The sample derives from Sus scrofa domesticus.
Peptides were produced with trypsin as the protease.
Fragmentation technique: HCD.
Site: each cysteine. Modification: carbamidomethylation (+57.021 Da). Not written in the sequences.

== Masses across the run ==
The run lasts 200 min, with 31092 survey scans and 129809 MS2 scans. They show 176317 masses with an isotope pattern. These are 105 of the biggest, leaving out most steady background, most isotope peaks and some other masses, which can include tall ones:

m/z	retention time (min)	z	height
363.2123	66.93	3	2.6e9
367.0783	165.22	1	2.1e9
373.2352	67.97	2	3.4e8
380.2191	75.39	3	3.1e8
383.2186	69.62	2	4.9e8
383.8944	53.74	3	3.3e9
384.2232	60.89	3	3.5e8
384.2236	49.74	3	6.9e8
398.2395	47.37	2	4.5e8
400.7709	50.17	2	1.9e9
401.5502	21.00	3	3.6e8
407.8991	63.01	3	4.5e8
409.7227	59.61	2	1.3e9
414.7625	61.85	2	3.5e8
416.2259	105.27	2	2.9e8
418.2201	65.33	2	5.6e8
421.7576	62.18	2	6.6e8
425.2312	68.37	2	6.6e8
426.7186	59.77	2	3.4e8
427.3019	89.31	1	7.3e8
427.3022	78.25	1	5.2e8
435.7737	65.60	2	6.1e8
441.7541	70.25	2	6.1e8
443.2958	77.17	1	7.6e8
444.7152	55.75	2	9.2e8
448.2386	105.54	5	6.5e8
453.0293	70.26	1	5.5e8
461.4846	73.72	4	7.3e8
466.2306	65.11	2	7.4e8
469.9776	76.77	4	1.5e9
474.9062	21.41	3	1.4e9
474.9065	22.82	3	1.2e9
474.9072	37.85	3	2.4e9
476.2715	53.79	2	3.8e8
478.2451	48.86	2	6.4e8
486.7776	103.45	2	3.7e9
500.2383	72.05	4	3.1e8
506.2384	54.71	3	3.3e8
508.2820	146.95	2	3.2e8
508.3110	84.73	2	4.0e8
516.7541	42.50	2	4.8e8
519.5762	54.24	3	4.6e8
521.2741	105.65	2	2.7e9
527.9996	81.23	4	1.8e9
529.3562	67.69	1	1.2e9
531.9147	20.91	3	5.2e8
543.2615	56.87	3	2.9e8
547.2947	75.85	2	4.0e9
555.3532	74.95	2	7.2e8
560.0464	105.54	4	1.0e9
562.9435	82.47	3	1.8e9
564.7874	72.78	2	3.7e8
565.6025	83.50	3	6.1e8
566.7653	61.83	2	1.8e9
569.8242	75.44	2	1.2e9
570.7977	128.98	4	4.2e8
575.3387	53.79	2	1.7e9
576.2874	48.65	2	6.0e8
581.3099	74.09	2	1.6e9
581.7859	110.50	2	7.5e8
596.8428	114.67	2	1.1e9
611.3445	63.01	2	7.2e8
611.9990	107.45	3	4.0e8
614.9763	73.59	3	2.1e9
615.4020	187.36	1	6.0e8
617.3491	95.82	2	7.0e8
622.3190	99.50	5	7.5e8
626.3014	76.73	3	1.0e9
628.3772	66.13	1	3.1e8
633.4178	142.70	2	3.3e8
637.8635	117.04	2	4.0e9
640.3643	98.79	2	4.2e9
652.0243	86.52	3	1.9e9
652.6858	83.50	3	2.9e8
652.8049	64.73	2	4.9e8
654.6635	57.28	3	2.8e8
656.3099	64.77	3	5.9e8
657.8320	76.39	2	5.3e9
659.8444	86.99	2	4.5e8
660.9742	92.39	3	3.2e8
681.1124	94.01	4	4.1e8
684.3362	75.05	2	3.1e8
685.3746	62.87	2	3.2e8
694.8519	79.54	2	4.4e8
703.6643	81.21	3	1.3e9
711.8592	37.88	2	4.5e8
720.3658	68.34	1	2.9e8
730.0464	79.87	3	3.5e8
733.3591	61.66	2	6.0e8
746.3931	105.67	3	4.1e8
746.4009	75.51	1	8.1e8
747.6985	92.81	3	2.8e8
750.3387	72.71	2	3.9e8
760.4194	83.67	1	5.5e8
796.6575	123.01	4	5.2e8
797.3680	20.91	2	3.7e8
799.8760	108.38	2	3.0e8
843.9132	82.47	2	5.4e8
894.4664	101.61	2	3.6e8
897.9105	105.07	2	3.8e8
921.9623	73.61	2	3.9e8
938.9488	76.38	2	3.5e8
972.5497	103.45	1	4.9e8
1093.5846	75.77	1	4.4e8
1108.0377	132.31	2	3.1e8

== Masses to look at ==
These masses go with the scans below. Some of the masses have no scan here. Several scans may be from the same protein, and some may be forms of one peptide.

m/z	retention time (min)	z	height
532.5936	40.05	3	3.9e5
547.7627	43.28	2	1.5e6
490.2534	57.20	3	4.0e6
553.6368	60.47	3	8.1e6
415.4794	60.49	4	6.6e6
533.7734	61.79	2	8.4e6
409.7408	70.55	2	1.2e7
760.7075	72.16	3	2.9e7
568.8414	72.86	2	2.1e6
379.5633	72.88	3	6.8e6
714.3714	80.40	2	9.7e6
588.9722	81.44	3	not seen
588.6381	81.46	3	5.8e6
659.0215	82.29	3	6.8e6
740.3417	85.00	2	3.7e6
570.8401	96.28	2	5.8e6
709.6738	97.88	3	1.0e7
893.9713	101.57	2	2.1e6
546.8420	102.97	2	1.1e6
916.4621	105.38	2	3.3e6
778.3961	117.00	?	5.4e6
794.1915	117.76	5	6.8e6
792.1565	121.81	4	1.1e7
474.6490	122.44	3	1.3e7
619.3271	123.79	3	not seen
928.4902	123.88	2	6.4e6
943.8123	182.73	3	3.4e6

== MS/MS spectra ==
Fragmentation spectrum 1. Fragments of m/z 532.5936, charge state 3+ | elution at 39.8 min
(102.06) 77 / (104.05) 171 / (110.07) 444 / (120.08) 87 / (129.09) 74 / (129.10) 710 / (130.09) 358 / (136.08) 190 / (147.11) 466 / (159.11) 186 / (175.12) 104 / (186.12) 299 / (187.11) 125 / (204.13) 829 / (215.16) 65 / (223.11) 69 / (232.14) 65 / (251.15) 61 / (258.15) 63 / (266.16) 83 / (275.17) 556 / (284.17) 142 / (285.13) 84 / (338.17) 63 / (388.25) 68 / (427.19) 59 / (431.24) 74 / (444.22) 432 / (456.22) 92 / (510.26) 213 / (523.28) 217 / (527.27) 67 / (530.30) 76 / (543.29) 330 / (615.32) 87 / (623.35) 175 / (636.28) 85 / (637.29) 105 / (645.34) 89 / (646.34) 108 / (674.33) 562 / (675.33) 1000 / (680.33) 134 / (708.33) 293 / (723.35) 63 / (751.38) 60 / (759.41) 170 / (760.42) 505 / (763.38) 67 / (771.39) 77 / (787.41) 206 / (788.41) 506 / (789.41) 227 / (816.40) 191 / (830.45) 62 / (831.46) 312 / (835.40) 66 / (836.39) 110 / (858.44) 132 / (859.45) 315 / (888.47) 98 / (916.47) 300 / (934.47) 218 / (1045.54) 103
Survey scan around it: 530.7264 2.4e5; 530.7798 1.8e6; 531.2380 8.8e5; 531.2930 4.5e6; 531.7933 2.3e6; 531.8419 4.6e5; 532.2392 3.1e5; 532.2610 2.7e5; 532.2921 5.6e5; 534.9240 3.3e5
Peak annotations:
147.11 → y1
284.17 → y2
431.24 → y3
530.30 → y4
645.34 → y5
816.40 → y7
444.22 → y8²⁺
637.29 → b5
708.33 → b6
836.39 → b8
129.10 → y1-H2O
130.09 → y1-NH3
266.16 → y2-H2O
680.33 → a6
102.06 → immonium E
110.07 → immonium H
120.08 → immonium F
136.08 → immonium Y
646.34 → y5 13C
Call: YRESTAAGNDVFHK as its M+1 isotope - 0.99
Source protein: Chloride intracellular channel protein 3 (CLIC3, A0A287A988)

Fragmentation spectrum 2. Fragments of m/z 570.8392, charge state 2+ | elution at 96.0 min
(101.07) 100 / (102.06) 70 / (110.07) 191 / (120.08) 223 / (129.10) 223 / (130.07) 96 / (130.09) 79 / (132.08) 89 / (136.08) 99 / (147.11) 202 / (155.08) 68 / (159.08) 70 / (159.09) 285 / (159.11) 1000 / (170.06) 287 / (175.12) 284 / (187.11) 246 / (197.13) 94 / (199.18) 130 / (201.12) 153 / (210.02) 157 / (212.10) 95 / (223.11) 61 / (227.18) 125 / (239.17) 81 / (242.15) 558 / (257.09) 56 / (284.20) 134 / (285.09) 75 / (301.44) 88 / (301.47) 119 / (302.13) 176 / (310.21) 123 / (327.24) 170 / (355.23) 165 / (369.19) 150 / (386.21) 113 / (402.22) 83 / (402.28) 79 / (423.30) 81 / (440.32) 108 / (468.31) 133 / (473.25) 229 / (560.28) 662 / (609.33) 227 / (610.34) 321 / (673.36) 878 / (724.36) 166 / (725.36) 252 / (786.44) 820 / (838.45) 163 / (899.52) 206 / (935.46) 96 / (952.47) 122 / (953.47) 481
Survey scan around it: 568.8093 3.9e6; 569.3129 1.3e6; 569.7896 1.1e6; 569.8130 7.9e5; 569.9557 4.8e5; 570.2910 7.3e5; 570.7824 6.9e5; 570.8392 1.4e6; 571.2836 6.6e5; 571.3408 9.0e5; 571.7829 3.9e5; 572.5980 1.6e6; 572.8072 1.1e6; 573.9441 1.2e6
Peak annotations:
175.12 → y1
386.21 → y3
473.25 → y4
560.28 → y5
673.36 → y6
786.44 → y7
899.52 → y8
242.15 → b3
355.23 → b4
468.31 → b5
369.19 → y3-NH3
101.07 → a2
327.24 → a4
440.32 → a5
284.20 → int GLL
Call: AGLLLLSSPNR - 0.99
Source protein: Inter-alpha-trypsin inhibitor heavy chain H4 (ITIH4, P79263)

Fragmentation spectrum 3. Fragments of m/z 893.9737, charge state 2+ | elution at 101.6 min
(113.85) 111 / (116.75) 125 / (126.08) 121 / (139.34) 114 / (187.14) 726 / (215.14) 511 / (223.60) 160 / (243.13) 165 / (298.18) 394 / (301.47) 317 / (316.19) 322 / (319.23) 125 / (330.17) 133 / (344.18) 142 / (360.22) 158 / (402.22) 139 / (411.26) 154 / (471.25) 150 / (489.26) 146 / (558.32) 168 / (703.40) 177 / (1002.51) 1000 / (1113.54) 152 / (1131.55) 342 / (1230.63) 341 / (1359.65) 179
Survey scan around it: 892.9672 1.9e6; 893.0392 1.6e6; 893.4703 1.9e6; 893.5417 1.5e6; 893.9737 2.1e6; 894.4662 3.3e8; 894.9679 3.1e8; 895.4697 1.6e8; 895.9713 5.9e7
Peak annotations:
360.22 → y3
489.26 → y4
703.40 → y6
215.14 → b2
316.19 → b3
558.32 → b5
471.25 → y4-H2O
1113.54 → y10-NH3
298.18 → b3-H2O
411.26 → b4-H2O
187.14 → a2
243.13 → int LE
344.18 → int TLE
Call: TITLEVEPSNTIENVK - 0.90
Source protein: a variant or close relative of Polyubiquitin-C (UBC, P0CG68)

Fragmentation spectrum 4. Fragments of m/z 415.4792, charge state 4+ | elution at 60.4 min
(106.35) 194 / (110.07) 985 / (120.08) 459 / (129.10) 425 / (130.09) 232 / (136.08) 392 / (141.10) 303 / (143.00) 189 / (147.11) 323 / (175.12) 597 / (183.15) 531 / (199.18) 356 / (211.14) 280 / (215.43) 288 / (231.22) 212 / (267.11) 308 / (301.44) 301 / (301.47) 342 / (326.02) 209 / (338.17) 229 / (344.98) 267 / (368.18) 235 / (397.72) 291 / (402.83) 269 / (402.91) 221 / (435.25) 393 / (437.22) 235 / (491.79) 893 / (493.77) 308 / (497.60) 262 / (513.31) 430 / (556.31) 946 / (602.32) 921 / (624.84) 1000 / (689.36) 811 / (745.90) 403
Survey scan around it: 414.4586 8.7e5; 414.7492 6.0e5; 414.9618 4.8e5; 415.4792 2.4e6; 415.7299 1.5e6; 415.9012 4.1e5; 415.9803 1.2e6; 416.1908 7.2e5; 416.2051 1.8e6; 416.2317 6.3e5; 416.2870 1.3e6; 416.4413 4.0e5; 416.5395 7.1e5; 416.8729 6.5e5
Peak annotations:
175.12 → y1
513.31 → y4
435.25 → y7²⁺
491.79 → y8²⁺
556.31 → y9²⁺
624.84 → y10²⁺
689.36 → y11²⁺
745.90 → y12²⁺
497.60 → y12³⁺
397.72 → y13⁴⁺
141.10 → a2
183.15 → int PL-CO
211.14 → int PL
267.11 → int EH
110.07 → immonium H
Call: APLEHELAREPQLR - 0.99
Source protein: Chloride intracellular channel protein 3 (CLIC3, A0A287A988)

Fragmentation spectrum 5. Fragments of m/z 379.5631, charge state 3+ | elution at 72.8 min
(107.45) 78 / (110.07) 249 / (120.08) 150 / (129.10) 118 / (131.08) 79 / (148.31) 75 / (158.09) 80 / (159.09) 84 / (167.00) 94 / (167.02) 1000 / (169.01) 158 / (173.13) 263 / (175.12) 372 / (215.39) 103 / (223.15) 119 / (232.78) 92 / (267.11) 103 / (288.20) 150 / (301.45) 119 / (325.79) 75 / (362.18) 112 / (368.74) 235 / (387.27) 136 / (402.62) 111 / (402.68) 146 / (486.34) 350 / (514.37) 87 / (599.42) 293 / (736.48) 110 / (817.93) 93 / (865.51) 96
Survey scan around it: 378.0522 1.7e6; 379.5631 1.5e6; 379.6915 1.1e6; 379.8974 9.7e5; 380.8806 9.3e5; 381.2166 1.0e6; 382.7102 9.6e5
Peak annotations:
175.12 → y1
288.20 → y2
387.27 → y3
486.34 → y4
599.42 → y5
736.48 → y6
368.74 → y6²⁺
865.51 → y7
158.09 → y1-NH3
131.08 → a2
267.11 → int EH
110.07 → immonium H
Call: ASLEHIVVIR - 0.99
Source protein: Inter-alpha-trypsin inhibitor heavy chain H4 (ITIH4, P79263)

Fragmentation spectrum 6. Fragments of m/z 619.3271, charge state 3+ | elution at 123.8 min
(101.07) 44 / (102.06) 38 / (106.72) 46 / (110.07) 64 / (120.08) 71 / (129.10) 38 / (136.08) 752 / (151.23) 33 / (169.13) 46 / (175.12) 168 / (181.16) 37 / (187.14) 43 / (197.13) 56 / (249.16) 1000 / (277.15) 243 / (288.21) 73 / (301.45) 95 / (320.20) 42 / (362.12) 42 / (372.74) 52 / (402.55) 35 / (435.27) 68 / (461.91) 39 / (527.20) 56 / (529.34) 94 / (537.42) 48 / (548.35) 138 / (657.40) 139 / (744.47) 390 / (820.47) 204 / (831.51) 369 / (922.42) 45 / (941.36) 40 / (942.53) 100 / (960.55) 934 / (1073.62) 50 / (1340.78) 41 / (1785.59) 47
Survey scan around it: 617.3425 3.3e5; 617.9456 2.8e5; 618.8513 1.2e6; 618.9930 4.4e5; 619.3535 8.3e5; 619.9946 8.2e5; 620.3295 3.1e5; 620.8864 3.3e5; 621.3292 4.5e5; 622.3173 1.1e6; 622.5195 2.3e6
Peak annotations:
175.12 → y1
288.21 → y2
529.34 → y4
657.40 → y5
820.47 → y6
922.42 → b9
101.07 → immonium Q
136.08 → immonium Y
Call: NPLPAQDDALYQQLLR as its M+1 isotope - 0.90
Source protein: Chloride intracellular channel protein 3 (CLIC3, A0A287A988)

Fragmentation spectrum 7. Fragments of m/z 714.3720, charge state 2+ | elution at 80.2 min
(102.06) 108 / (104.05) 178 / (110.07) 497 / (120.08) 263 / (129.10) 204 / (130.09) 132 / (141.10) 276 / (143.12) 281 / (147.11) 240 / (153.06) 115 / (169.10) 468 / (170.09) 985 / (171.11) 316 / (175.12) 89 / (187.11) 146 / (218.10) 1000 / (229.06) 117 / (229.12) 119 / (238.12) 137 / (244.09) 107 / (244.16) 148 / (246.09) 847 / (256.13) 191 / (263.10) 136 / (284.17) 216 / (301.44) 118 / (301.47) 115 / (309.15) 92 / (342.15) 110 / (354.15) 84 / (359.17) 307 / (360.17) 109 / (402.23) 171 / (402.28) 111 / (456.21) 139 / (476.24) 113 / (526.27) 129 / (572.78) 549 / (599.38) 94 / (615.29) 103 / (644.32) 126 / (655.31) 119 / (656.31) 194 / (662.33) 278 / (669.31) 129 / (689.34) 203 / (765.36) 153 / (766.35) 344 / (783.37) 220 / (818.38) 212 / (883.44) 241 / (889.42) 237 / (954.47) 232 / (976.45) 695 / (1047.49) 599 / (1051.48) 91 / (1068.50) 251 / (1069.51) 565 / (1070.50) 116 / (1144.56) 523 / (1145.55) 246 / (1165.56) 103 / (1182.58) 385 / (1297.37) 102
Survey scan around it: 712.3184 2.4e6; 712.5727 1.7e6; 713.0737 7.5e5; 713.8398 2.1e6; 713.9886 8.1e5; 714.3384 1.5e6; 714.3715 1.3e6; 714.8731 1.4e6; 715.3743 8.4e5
Peak annotations:
147.11 → y1
476.24 → y4
689.34 → y6
818.38 → y7
889.42 → y8
976.45 → y9
1047.49 → y10
572.78 → y11²⁺
171.11 → b2
129.10 → y1-H2O
130.09 → y1-NH3
143.12 → a2
238.12 → int PAS-H2O
256.13 → int PAS
456.21 → int PASAE
102.06 → immonium E
Call: GLLPASAENVEEAK - 0.99
Source protein: a variant or close relative of Inter-alpha-trypsin inhibitor heavy chain H4 (ITIH4, P79263)

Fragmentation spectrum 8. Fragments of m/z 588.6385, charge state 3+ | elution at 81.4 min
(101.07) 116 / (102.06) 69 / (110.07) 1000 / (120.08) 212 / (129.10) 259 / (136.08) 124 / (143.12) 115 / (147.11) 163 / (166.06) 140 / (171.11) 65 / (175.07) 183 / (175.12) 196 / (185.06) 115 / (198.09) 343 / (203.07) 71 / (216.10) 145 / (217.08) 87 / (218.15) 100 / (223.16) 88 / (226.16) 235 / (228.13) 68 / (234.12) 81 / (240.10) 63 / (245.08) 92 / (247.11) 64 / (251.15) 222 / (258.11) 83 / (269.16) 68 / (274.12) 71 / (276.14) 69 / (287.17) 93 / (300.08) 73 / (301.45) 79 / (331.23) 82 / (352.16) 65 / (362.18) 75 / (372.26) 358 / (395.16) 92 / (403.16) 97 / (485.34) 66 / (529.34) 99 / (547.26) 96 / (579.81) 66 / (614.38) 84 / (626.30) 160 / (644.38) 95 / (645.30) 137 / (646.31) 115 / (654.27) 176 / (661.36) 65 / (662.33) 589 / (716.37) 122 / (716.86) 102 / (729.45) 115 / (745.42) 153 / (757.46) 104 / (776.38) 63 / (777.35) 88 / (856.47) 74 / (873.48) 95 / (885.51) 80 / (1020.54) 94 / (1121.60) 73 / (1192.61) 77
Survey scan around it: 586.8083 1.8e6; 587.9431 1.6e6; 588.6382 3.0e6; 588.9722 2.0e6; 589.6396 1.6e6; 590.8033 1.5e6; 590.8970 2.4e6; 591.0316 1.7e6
Peak annotations:
147.11 → y1
372.26 → y3
485.34 → y4
614.38 → y5
745.42 → y6
873.48 → y7
1020.54 → y8
1121.60 → y9
216.10 → b3
129.10 → y1-H2O
856.47 → y7-NH3
716.37 → y12-H2O²⁺
716.86 → y12-NH3²⁺
198.09 → b3-H2O
101.07 → immonium Q
102.06 → immonium E
120.08 → immonium F
Call: GSAVQEATFQMELPKK - 0.99
Source protein: Inter-alpha-trypsin inhibitor heavy chain H4 (ITIH4, P79263)

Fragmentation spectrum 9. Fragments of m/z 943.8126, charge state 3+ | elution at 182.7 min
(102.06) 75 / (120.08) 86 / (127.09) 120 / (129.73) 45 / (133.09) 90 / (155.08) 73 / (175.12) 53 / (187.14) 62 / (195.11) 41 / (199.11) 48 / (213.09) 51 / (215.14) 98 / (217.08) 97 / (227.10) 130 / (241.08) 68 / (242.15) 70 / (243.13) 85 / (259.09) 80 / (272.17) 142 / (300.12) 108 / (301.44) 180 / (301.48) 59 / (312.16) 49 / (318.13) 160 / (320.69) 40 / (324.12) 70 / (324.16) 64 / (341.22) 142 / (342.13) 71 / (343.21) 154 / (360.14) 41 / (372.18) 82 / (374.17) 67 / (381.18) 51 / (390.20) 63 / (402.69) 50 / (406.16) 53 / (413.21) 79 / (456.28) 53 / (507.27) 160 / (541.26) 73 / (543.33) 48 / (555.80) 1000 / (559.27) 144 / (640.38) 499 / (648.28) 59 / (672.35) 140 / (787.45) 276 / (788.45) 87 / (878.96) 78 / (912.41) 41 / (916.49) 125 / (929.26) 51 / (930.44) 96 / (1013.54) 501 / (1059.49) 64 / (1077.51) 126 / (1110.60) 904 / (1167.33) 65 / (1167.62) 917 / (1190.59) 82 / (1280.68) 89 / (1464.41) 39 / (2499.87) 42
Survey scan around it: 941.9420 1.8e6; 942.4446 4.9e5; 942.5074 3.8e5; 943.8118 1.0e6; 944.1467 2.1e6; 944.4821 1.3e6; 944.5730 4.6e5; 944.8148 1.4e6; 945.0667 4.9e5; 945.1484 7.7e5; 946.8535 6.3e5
Peak annotations:
175.12 → y1
272.17 → y2
343.21 → y3
543.33 → y5
640.38 → y6
320.69 → y6²⁺
787.45 → y7
916.49 → y8
1013.54 → y9
507.27 → y9²⁺
1110.60 → y10
555.80 → y10²⁺
1167.62 → y11
217.08 → b2
318.13 → b3
559.27 → b5
672.35 → b6
930.44 → b8
1077.51 → b9
1190.59 → b10
300.12 → b3-H2O
413.21 → b4-H2O
541.26 → b5-H2O
1059.49 → b9-H2O
127.09 → int GP-CO
155.08 → int GP
187.14 → int TL-CO
195.11 → int PP
199.11 → int PE-CO
215.14 → int TL
227.10 → int PE
241.08 → int EE-H2O
242.15 → int LQ
243.13 → int IE
259.09 → int EE
324.16 → int PPE
342.13 → int EET-H2O
360.14 → int EET
372.18 → int IEE
374.17 → int PEF
381.18 → int GPPE
390.20 → int EFL
406.16 → int EEF
456.28 → int TLQI
102.06 → immonium E
120.08 → immonium F
Call: TDTLQIEEFLEETLGPPEFPSLAPR - 0.99
Source protein: Chloride intracellular channel protein 3 (CLIC3, A0A287A988)

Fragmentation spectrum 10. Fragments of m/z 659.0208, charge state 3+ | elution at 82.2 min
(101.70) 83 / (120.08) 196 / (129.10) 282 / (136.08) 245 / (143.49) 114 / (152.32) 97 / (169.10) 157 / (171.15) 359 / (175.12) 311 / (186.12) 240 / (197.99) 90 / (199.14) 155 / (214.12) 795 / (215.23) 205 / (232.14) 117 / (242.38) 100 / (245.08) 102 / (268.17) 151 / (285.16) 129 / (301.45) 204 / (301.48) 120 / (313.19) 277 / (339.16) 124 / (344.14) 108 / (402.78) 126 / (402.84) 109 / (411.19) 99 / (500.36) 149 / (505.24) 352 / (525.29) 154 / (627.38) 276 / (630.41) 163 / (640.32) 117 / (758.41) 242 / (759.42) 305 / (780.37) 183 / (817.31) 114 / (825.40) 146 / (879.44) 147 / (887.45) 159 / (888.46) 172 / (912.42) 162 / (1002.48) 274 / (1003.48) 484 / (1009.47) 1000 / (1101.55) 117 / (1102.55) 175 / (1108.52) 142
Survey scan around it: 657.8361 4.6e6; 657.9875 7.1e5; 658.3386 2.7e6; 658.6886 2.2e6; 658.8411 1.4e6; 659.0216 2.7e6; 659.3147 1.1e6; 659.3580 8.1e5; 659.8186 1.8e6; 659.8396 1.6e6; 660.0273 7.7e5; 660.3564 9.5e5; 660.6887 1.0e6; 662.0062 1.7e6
Peak annotations:
175.12 → y1
525.29 → y4
640.32 → y5
825.40 → y7
912.42 → y8
1009.47 → y9
505.24 → y9²⁺
888.46 → y17²⁺
199.14 → b2
313.19 → b3
879.44 → y17-H2O²⁺
171.15 → a2
285.16 → int NVA
Call: VVNVANLGVVPSGQDNVHR as its M+1 isotope - 0.90
Source protein: AP-3 complex subunit beta (AP3B1, F1S2G1)

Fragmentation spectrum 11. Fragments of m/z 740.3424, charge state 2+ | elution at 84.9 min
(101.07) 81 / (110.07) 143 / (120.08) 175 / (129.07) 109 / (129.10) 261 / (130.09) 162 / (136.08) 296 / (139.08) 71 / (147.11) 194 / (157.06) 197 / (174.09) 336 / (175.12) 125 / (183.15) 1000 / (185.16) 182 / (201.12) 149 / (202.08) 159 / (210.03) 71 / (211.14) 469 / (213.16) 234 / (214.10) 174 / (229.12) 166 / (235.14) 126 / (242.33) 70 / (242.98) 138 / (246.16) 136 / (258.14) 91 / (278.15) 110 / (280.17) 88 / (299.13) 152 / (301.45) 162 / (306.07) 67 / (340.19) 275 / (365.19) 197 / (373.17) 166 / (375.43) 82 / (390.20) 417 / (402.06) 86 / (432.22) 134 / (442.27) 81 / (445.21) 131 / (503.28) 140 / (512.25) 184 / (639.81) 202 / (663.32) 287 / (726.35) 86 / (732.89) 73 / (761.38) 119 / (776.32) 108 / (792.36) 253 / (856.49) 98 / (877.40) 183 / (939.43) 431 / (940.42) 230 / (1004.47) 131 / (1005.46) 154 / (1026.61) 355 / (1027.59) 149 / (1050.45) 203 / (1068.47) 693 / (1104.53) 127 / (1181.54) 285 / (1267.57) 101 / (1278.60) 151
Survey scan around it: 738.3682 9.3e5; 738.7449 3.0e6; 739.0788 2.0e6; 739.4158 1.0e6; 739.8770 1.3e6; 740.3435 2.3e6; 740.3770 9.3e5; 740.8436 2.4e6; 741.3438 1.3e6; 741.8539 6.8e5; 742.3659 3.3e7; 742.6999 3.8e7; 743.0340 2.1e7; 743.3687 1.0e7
Peak annotations:
147.11 → y1
390.20 → y3
503.28 → y4
663.32 → y5
792.36 → y6
939.43 → y7
1068.47 → y8
1181.54 → y9
1278.60 → y10
639.81 → y10²⁺
202.08 → b2
299.13 → b3
129.10 → y1-H2O
130.09 → y1-NH3
258.14 → y2-H2O
373.17 → y3-NH3
1050.45 → y8-H2O
174.09 → a2
340.19 → int PIE
776.32 → int PIEFEC
120.08 → immonium F
Call: NSPIEFECINEK - 0.99
Source protein: Copine-3 (WWP1, A0A8D1GC38)

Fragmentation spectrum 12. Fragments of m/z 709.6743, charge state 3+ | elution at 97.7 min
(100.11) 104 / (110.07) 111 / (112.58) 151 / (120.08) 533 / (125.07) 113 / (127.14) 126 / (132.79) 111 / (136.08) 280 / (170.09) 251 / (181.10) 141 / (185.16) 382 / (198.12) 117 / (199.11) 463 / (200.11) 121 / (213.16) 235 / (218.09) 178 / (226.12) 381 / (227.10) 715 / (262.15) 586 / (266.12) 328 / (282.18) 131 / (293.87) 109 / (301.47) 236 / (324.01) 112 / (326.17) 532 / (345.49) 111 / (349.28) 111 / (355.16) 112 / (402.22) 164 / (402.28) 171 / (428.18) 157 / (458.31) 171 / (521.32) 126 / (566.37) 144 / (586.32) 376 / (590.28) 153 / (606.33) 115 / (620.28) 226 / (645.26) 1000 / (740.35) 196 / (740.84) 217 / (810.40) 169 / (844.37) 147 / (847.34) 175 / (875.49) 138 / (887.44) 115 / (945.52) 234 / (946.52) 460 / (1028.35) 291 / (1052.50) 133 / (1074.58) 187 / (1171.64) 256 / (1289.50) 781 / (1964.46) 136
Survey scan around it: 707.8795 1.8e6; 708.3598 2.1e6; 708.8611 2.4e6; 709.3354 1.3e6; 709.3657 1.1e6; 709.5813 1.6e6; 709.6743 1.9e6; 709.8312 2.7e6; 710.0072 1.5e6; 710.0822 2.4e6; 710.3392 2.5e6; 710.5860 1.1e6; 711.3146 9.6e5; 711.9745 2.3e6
Peak annotations:
262.15 → y2
847.34 → y7
1289.50 → y11
645.26 → y11²⁺
213.16 → b2
185.16 → a2
326.17 → int PEV
110.07 → immonium H
Call: VLPEVLSVPDETSHDMDSR as its M+1 isotope - 0.90
Source protein: Inter-alpha-trypsin inhibitor heavy chain H4 (ITIH4, P79263)

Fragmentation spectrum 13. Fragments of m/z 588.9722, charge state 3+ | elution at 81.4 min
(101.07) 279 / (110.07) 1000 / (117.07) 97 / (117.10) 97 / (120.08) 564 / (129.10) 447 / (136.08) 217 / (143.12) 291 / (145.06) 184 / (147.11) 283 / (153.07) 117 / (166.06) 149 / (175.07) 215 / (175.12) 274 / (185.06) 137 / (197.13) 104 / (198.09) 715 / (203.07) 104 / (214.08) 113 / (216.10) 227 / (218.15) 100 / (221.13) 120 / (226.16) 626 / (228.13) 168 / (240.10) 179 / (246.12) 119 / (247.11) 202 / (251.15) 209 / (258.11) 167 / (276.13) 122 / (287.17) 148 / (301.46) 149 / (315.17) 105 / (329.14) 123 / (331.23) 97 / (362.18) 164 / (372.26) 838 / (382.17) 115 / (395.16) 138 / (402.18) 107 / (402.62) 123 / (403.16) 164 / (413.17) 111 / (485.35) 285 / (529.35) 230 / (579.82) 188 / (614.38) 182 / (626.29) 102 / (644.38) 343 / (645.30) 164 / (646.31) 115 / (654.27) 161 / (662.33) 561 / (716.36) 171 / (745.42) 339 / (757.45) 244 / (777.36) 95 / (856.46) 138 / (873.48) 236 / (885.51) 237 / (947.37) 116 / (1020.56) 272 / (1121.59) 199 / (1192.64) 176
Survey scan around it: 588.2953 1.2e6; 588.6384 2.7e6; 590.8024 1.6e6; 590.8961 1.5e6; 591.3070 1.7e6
Peak annotations:
147.11 → y1
372.26 → y3
485.35 → y4
614.38 → y5
745.42 → y6
873.48 → y7
1020.56 → y8
1121.59 → y9
1192.64 → y10
145.06 → b2
216.10 → b3
315.17 → b4
129.10 → y1-H2O
856.46 → y7-NH3
716.36 → y12-H2O²⁺
198.09 → b3-H2O
626.29 → b7-NH3
117.07 → a2
287.17 → a4
329.14 → int QEA
101.07 → immonium Q
120.08 → immonium F
Call: GSAVQEATFQMELPKK as its M+1 isotope - 0.99
Source protein: Inter-alpha-trypsin inhibitor heavy chain H4 (ITIH4, P79263)

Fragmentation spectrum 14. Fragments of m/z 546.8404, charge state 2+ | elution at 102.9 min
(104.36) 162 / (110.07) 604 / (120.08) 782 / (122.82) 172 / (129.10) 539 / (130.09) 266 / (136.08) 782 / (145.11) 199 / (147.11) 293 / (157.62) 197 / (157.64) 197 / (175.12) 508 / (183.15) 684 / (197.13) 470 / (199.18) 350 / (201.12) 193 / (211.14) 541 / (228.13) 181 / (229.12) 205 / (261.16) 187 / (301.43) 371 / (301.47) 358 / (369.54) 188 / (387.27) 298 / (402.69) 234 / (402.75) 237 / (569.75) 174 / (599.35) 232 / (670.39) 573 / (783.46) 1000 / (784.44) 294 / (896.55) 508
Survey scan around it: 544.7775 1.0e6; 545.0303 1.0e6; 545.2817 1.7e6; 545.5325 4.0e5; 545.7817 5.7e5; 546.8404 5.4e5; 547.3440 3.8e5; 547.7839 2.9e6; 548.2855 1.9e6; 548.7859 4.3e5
Peak annotations:
175.12 → y1
387.27 → y3
599.35 → y5
670.39 → y6
783.46 → y7
896.55 → y8
197.13 → b2
Call: VPIIAPDVLR - 0.99
Source protein: AP-3 complex subunit beta (AP3B1, F1S2G1)

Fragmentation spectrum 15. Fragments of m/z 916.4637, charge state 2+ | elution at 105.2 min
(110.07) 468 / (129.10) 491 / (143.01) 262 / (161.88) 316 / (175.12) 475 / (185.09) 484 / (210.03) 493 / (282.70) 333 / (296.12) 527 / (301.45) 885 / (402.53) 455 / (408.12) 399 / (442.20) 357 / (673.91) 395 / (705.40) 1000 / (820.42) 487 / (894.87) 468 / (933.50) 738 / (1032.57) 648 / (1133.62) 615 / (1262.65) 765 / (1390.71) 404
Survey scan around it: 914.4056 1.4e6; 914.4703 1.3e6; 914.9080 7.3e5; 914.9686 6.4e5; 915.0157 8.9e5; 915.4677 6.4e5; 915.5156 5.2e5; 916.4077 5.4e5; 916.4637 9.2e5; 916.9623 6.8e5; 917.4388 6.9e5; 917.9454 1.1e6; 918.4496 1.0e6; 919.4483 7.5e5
Peak annotations:
175.12 → y1
705.40 → y6
820.42 → y7
933.50 → y8
1032.57 → y9
1133.62 → y10
1262.65 → y11
1390.71 → y12
185.09 → b2
442.20 → b4
296.12 → b3-H2O
Call: SPEQQETVLDGNFIVR - 0.99
Source protein: Inter-alpha-trypsin inhibitor heavy chain H4 (ITIH4, P79263)

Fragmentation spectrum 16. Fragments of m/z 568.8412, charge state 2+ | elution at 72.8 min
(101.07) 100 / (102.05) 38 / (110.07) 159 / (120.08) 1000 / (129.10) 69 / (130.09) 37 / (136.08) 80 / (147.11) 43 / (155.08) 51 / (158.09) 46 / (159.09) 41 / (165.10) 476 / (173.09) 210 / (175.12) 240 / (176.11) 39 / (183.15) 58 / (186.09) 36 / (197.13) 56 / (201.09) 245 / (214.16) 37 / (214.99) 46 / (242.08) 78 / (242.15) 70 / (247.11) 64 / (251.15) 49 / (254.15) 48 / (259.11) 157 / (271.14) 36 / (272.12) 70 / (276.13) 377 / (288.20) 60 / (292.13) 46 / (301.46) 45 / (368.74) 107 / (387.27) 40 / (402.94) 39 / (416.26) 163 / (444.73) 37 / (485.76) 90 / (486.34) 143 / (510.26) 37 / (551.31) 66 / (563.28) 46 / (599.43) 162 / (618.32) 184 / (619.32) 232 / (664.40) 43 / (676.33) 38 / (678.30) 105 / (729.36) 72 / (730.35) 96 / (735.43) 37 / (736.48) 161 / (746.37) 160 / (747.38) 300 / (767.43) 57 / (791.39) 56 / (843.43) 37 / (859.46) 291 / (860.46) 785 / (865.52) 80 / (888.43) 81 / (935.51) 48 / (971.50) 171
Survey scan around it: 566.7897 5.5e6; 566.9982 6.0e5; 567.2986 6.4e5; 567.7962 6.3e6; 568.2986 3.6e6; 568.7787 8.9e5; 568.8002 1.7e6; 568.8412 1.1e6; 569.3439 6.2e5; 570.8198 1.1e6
Same neutral mass as scan 5, at another charge and at about the same time. Shared peaks include that scan's y1, y2, y3, y4, y5, y6, y6²⁺ and y7.
Peak annotations:
175.12 → y1
288.20 → y2
387.27 → y3
486.34 → y4
599.43 → y5
736.48 → y6
368.74 → y6²⁺
865.52 → y7
158.09 → y1-NH3
254.15 → b3-H2O
102.05 → immonium E
110.07 → immonium H
Call: ASLEHIVVIR - 0.99
Source protein: Inter-alpha-trypsin inhibitor heavy chain H4 (ITIH4, P79263)
Probable second peptide in the scan: FQLQSDQLR, charge 2, m/z 567.80; its peaks: b2 276.13, y3 416.26, y5 618.32, y6 746.37, y7 859.46

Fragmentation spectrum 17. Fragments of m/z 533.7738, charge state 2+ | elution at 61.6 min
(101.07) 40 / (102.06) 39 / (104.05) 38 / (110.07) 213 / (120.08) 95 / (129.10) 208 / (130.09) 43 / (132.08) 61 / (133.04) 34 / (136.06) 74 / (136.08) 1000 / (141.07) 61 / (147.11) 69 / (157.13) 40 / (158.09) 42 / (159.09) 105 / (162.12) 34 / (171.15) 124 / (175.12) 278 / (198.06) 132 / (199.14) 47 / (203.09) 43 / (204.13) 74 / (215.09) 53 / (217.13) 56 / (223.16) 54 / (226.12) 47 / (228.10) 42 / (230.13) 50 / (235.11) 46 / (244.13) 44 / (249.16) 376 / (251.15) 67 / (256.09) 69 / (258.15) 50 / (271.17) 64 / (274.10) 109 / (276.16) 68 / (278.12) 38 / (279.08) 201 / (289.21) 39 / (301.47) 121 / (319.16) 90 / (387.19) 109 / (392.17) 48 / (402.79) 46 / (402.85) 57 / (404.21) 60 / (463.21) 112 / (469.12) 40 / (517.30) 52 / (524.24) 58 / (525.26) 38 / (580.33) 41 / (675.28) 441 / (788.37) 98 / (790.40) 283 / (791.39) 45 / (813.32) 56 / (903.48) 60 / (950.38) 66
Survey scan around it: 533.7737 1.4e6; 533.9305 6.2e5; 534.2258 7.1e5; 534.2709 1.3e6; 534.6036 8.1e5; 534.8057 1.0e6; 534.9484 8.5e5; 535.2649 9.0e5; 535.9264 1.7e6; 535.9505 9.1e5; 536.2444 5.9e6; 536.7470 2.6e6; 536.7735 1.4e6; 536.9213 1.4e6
Peak annotations:
147.11 → y1
276.16 → y2
404.21 → y3
517.30 → y4
790.40 → y7
903.48 → y8
791.39 → b7
129.10 → y1-H2O
130.09 → y1-NH3
258.15 → y2-H2O
387.19 → y3-NH3
249.16 → a2
525.26 → precursor-NH3²⁺
256.09 → int DSA-H2O
274.10 → int DSA
101.07 → immonium Q
102.06 → immonium E
136.08 → immonium Y
Call: YLDSALQEK - 0.99
Source protein: Chloride intracellular channel protein 3 (CLIC3, A0A287A988)

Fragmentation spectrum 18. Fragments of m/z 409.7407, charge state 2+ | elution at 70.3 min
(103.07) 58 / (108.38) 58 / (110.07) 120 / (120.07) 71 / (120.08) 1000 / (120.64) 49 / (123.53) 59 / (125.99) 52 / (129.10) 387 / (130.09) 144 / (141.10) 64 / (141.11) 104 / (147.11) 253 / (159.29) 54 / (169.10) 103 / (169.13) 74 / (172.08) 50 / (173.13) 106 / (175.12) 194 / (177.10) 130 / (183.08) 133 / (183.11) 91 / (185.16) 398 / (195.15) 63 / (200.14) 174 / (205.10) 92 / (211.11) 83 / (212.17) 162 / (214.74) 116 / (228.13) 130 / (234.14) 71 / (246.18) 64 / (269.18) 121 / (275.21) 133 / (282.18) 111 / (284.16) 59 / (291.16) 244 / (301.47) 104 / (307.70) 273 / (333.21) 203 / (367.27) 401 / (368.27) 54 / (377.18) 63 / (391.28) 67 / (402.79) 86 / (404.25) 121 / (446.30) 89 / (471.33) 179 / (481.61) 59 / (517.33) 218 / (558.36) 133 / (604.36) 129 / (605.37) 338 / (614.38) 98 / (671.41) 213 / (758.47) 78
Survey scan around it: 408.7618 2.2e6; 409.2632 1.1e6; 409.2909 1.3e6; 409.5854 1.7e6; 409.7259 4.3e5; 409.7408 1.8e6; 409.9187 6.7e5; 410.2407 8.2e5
Peak annotations: none made
Call: unassigned

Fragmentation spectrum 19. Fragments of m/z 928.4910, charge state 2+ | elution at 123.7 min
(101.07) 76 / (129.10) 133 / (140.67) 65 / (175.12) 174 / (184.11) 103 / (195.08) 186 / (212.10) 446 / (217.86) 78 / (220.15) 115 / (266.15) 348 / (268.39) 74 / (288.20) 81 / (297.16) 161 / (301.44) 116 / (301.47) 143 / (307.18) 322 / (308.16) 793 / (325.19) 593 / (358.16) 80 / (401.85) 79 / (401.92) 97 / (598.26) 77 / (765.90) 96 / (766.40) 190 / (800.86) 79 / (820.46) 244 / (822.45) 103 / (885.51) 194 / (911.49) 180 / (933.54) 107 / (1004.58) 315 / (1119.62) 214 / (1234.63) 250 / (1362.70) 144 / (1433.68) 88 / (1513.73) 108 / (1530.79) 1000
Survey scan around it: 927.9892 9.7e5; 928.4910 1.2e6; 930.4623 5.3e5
Peak annotations:
175.12 → y1
288.20 → y2
820.46 → y6
933.54 → y7
1004.58 → y8
1119.62 → y9
1234.63 → y10
1362.70 → y11
1530.79 → y13
765.90 → y13²⁺
822.45 → y14²⁺
212.10 → b2
325.19 → b3
195.08 → b2-NH3
307.18 → b3-H2O
308.16 → b3-NH3
184.11 → a2
297.16 → int PAQ
101.07 → immonium Q
766.40 → y13²⁺ 13C
Call: NPLPAQDDALYQQLLR as its M+1 isotope - 0.99
Source protein: Chloride intracellular channel protein 3 (CLIC3, A0A287A988)

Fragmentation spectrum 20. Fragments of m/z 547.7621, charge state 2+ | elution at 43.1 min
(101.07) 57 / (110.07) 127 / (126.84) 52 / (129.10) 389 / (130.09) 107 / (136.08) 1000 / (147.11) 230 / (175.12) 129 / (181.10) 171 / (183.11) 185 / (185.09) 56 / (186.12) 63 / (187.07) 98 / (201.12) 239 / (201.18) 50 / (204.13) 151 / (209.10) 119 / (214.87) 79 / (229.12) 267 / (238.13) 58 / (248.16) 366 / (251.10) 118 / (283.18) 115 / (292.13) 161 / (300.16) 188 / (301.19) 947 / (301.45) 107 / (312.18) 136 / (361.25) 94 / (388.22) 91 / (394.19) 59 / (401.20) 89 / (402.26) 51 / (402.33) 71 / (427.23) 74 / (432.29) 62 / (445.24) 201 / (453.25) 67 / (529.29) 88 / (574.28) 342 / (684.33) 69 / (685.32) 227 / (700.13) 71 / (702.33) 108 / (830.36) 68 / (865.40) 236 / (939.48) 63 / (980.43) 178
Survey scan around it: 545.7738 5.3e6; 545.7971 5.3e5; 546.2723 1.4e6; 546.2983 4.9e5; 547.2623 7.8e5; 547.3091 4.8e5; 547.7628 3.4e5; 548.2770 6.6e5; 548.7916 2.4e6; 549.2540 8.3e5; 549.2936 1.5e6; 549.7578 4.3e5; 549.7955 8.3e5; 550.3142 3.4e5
Peak annotations:
147.11 → y1
204.13 → y2
301.19 → y3
388.22 → y4
445.24 → y5
574.28 → y6
865.40 → y8
980.43 → y9
229.12 → b2
129.10 → y1-H2O
130.09 → y1-NH3
186.12 → y2-H2O
283.18 → y3-H2O
427.23 → y5-H2O
684.33 → y7-H2O
685.32 → y7-NH3
201.12 → a2
185.09 → int SP
187.07 → int EG
292.13 → int YQ
101.07 → immonium Q
136.08 → immonium Y
Call: LDYQEGSPGK as its M+1 isotope - 0.99
Source protein: Inter-alpha-trypsin inhibitor heavy chain H4 (ITIH4, P79263)

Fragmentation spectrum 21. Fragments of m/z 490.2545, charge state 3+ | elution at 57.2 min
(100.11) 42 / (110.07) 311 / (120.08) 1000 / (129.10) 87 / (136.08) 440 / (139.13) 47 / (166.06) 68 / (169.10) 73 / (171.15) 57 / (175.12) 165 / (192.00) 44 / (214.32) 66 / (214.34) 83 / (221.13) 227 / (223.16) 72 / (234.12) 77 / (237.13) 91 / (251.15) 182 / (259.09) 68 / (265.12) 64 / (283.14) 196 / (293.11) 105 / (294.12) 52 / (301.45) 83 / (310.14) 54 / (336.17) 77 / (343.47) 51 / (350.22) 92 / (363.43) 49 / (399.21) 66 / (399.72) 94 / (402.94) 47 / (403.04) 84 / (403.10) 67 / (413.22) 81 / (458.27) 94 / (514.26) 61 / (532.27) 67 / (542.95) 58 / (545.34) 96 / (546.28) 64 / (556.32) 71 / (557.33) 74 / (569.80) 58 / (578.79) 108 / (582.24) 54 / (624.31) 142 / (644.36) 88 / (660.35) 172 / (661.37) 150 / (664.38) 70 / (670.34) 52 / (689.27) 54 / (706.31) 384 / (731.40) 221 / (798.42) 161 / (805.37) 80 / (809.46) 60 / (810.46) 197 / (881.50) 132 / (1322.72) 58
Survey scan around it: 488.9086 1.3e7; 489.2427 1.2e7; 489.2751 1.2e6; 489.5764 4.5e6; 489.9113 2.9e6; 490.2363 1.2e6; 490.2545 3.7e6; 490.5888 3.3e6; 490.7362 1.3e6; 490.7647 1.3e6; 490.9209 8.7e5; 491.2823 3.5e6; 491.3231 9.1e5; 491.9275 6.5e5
Peak annotations:
175.12 → y1
546.28 → y4
706.31 → y5
805.37 → y6
251.15 → b2
350.22 → b3
664.38 → b6
223.16 → a2
110.07 → immonium H
120.08 → immonium F
Call: LHVVNTVCSHFR - 0.99
Source protein: Chloride intracellular channel protein 3 (CLIC3, A0A287A988)

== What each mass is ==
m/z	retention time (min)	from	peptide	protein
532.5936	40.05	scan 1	YRESTAAGNDVFHK as its M+1 isotope	CLIC3
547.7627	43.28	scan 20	LDYQEGSPGK as its M+1 isotope	ITIH4
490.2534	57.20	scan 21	LHVVNTVCSHFR	CLIC3
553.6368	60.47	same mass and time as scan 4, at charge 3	APLEHELAREPQLR	CLIC3
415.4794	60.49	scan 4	APLEHELAREPQLR	CLIC3
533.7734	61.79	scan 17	YLDSALQEK	CLIC3
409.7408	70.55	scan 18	unlabelled	-
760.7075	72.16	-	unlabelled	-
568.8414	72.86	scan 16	ASLEHIVVIR	ITIH4
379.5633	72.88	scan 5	ASLEHIVVIR	ITIH4
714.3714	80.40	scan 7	GLLPASAENVEEAK	a variant or close relative of ITIH4
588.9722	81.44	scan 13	GSAVQEATFQMELPKK as its M+1 isotope	ITIH4
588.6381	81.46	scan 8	GSAVQEATFQMELPKK	ITIH4
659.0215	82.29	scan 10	VVNVANLGVVPSGQDNVHR as its M+1 isotope	AP3B1
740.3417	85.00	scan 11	NSPIEFECINEK	WWP1
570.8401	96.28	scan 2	AGLLLLSSPNR	ITIH4
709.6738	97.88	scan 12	VLPEVLSVPDETSHDMDSR as its M+1 isotope	ITIH4
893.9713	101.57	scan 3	TITLEVEPSNTIENVK	a variant or close relative of UBC
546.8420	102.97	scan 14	VPIIAPDVLR	AP3B1
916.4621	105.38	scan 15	SPEQQETVLDGNFIVR	ITIH4
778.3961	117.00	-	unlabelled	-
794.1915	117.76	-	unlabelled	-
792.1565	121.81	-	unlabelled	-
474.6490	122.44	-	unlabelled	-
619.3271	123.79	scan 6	NPLPAQDDALYQQLLR as its M+1 isotope	CLIC3
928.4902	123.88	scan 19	NPLPAQDDALYQQLLR as its M+1 isotope	CLIC3
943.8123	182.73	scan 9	TDTLQIEEFLEETLGPPEFPSLAPR	CLIC3

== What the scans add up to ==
- Scans 1, 4, 6, 9, 17, 19 and 21: 6 peptides of Chloride intracellular channel protein 3 (CLIC3, A0A287A988). These scans cover residues 74-112, 119-134, 145-158, 181-192 and 206-214 of its 237 residues.
- Scans 2, 5, 7, 8, 12, 13, 15, 16 and 20: 7 peptides of Inter-alpha-trypsin inhibitor heavy chain H4 (ITIH4, P79263) or of its close relatives.
- Scans 10 and 14: 2 peptides of AP-3 complex subunit beta (AP3B1, F1S2G1). These scans cover residues 510-519 and 1022-1040 of its 1130 residues.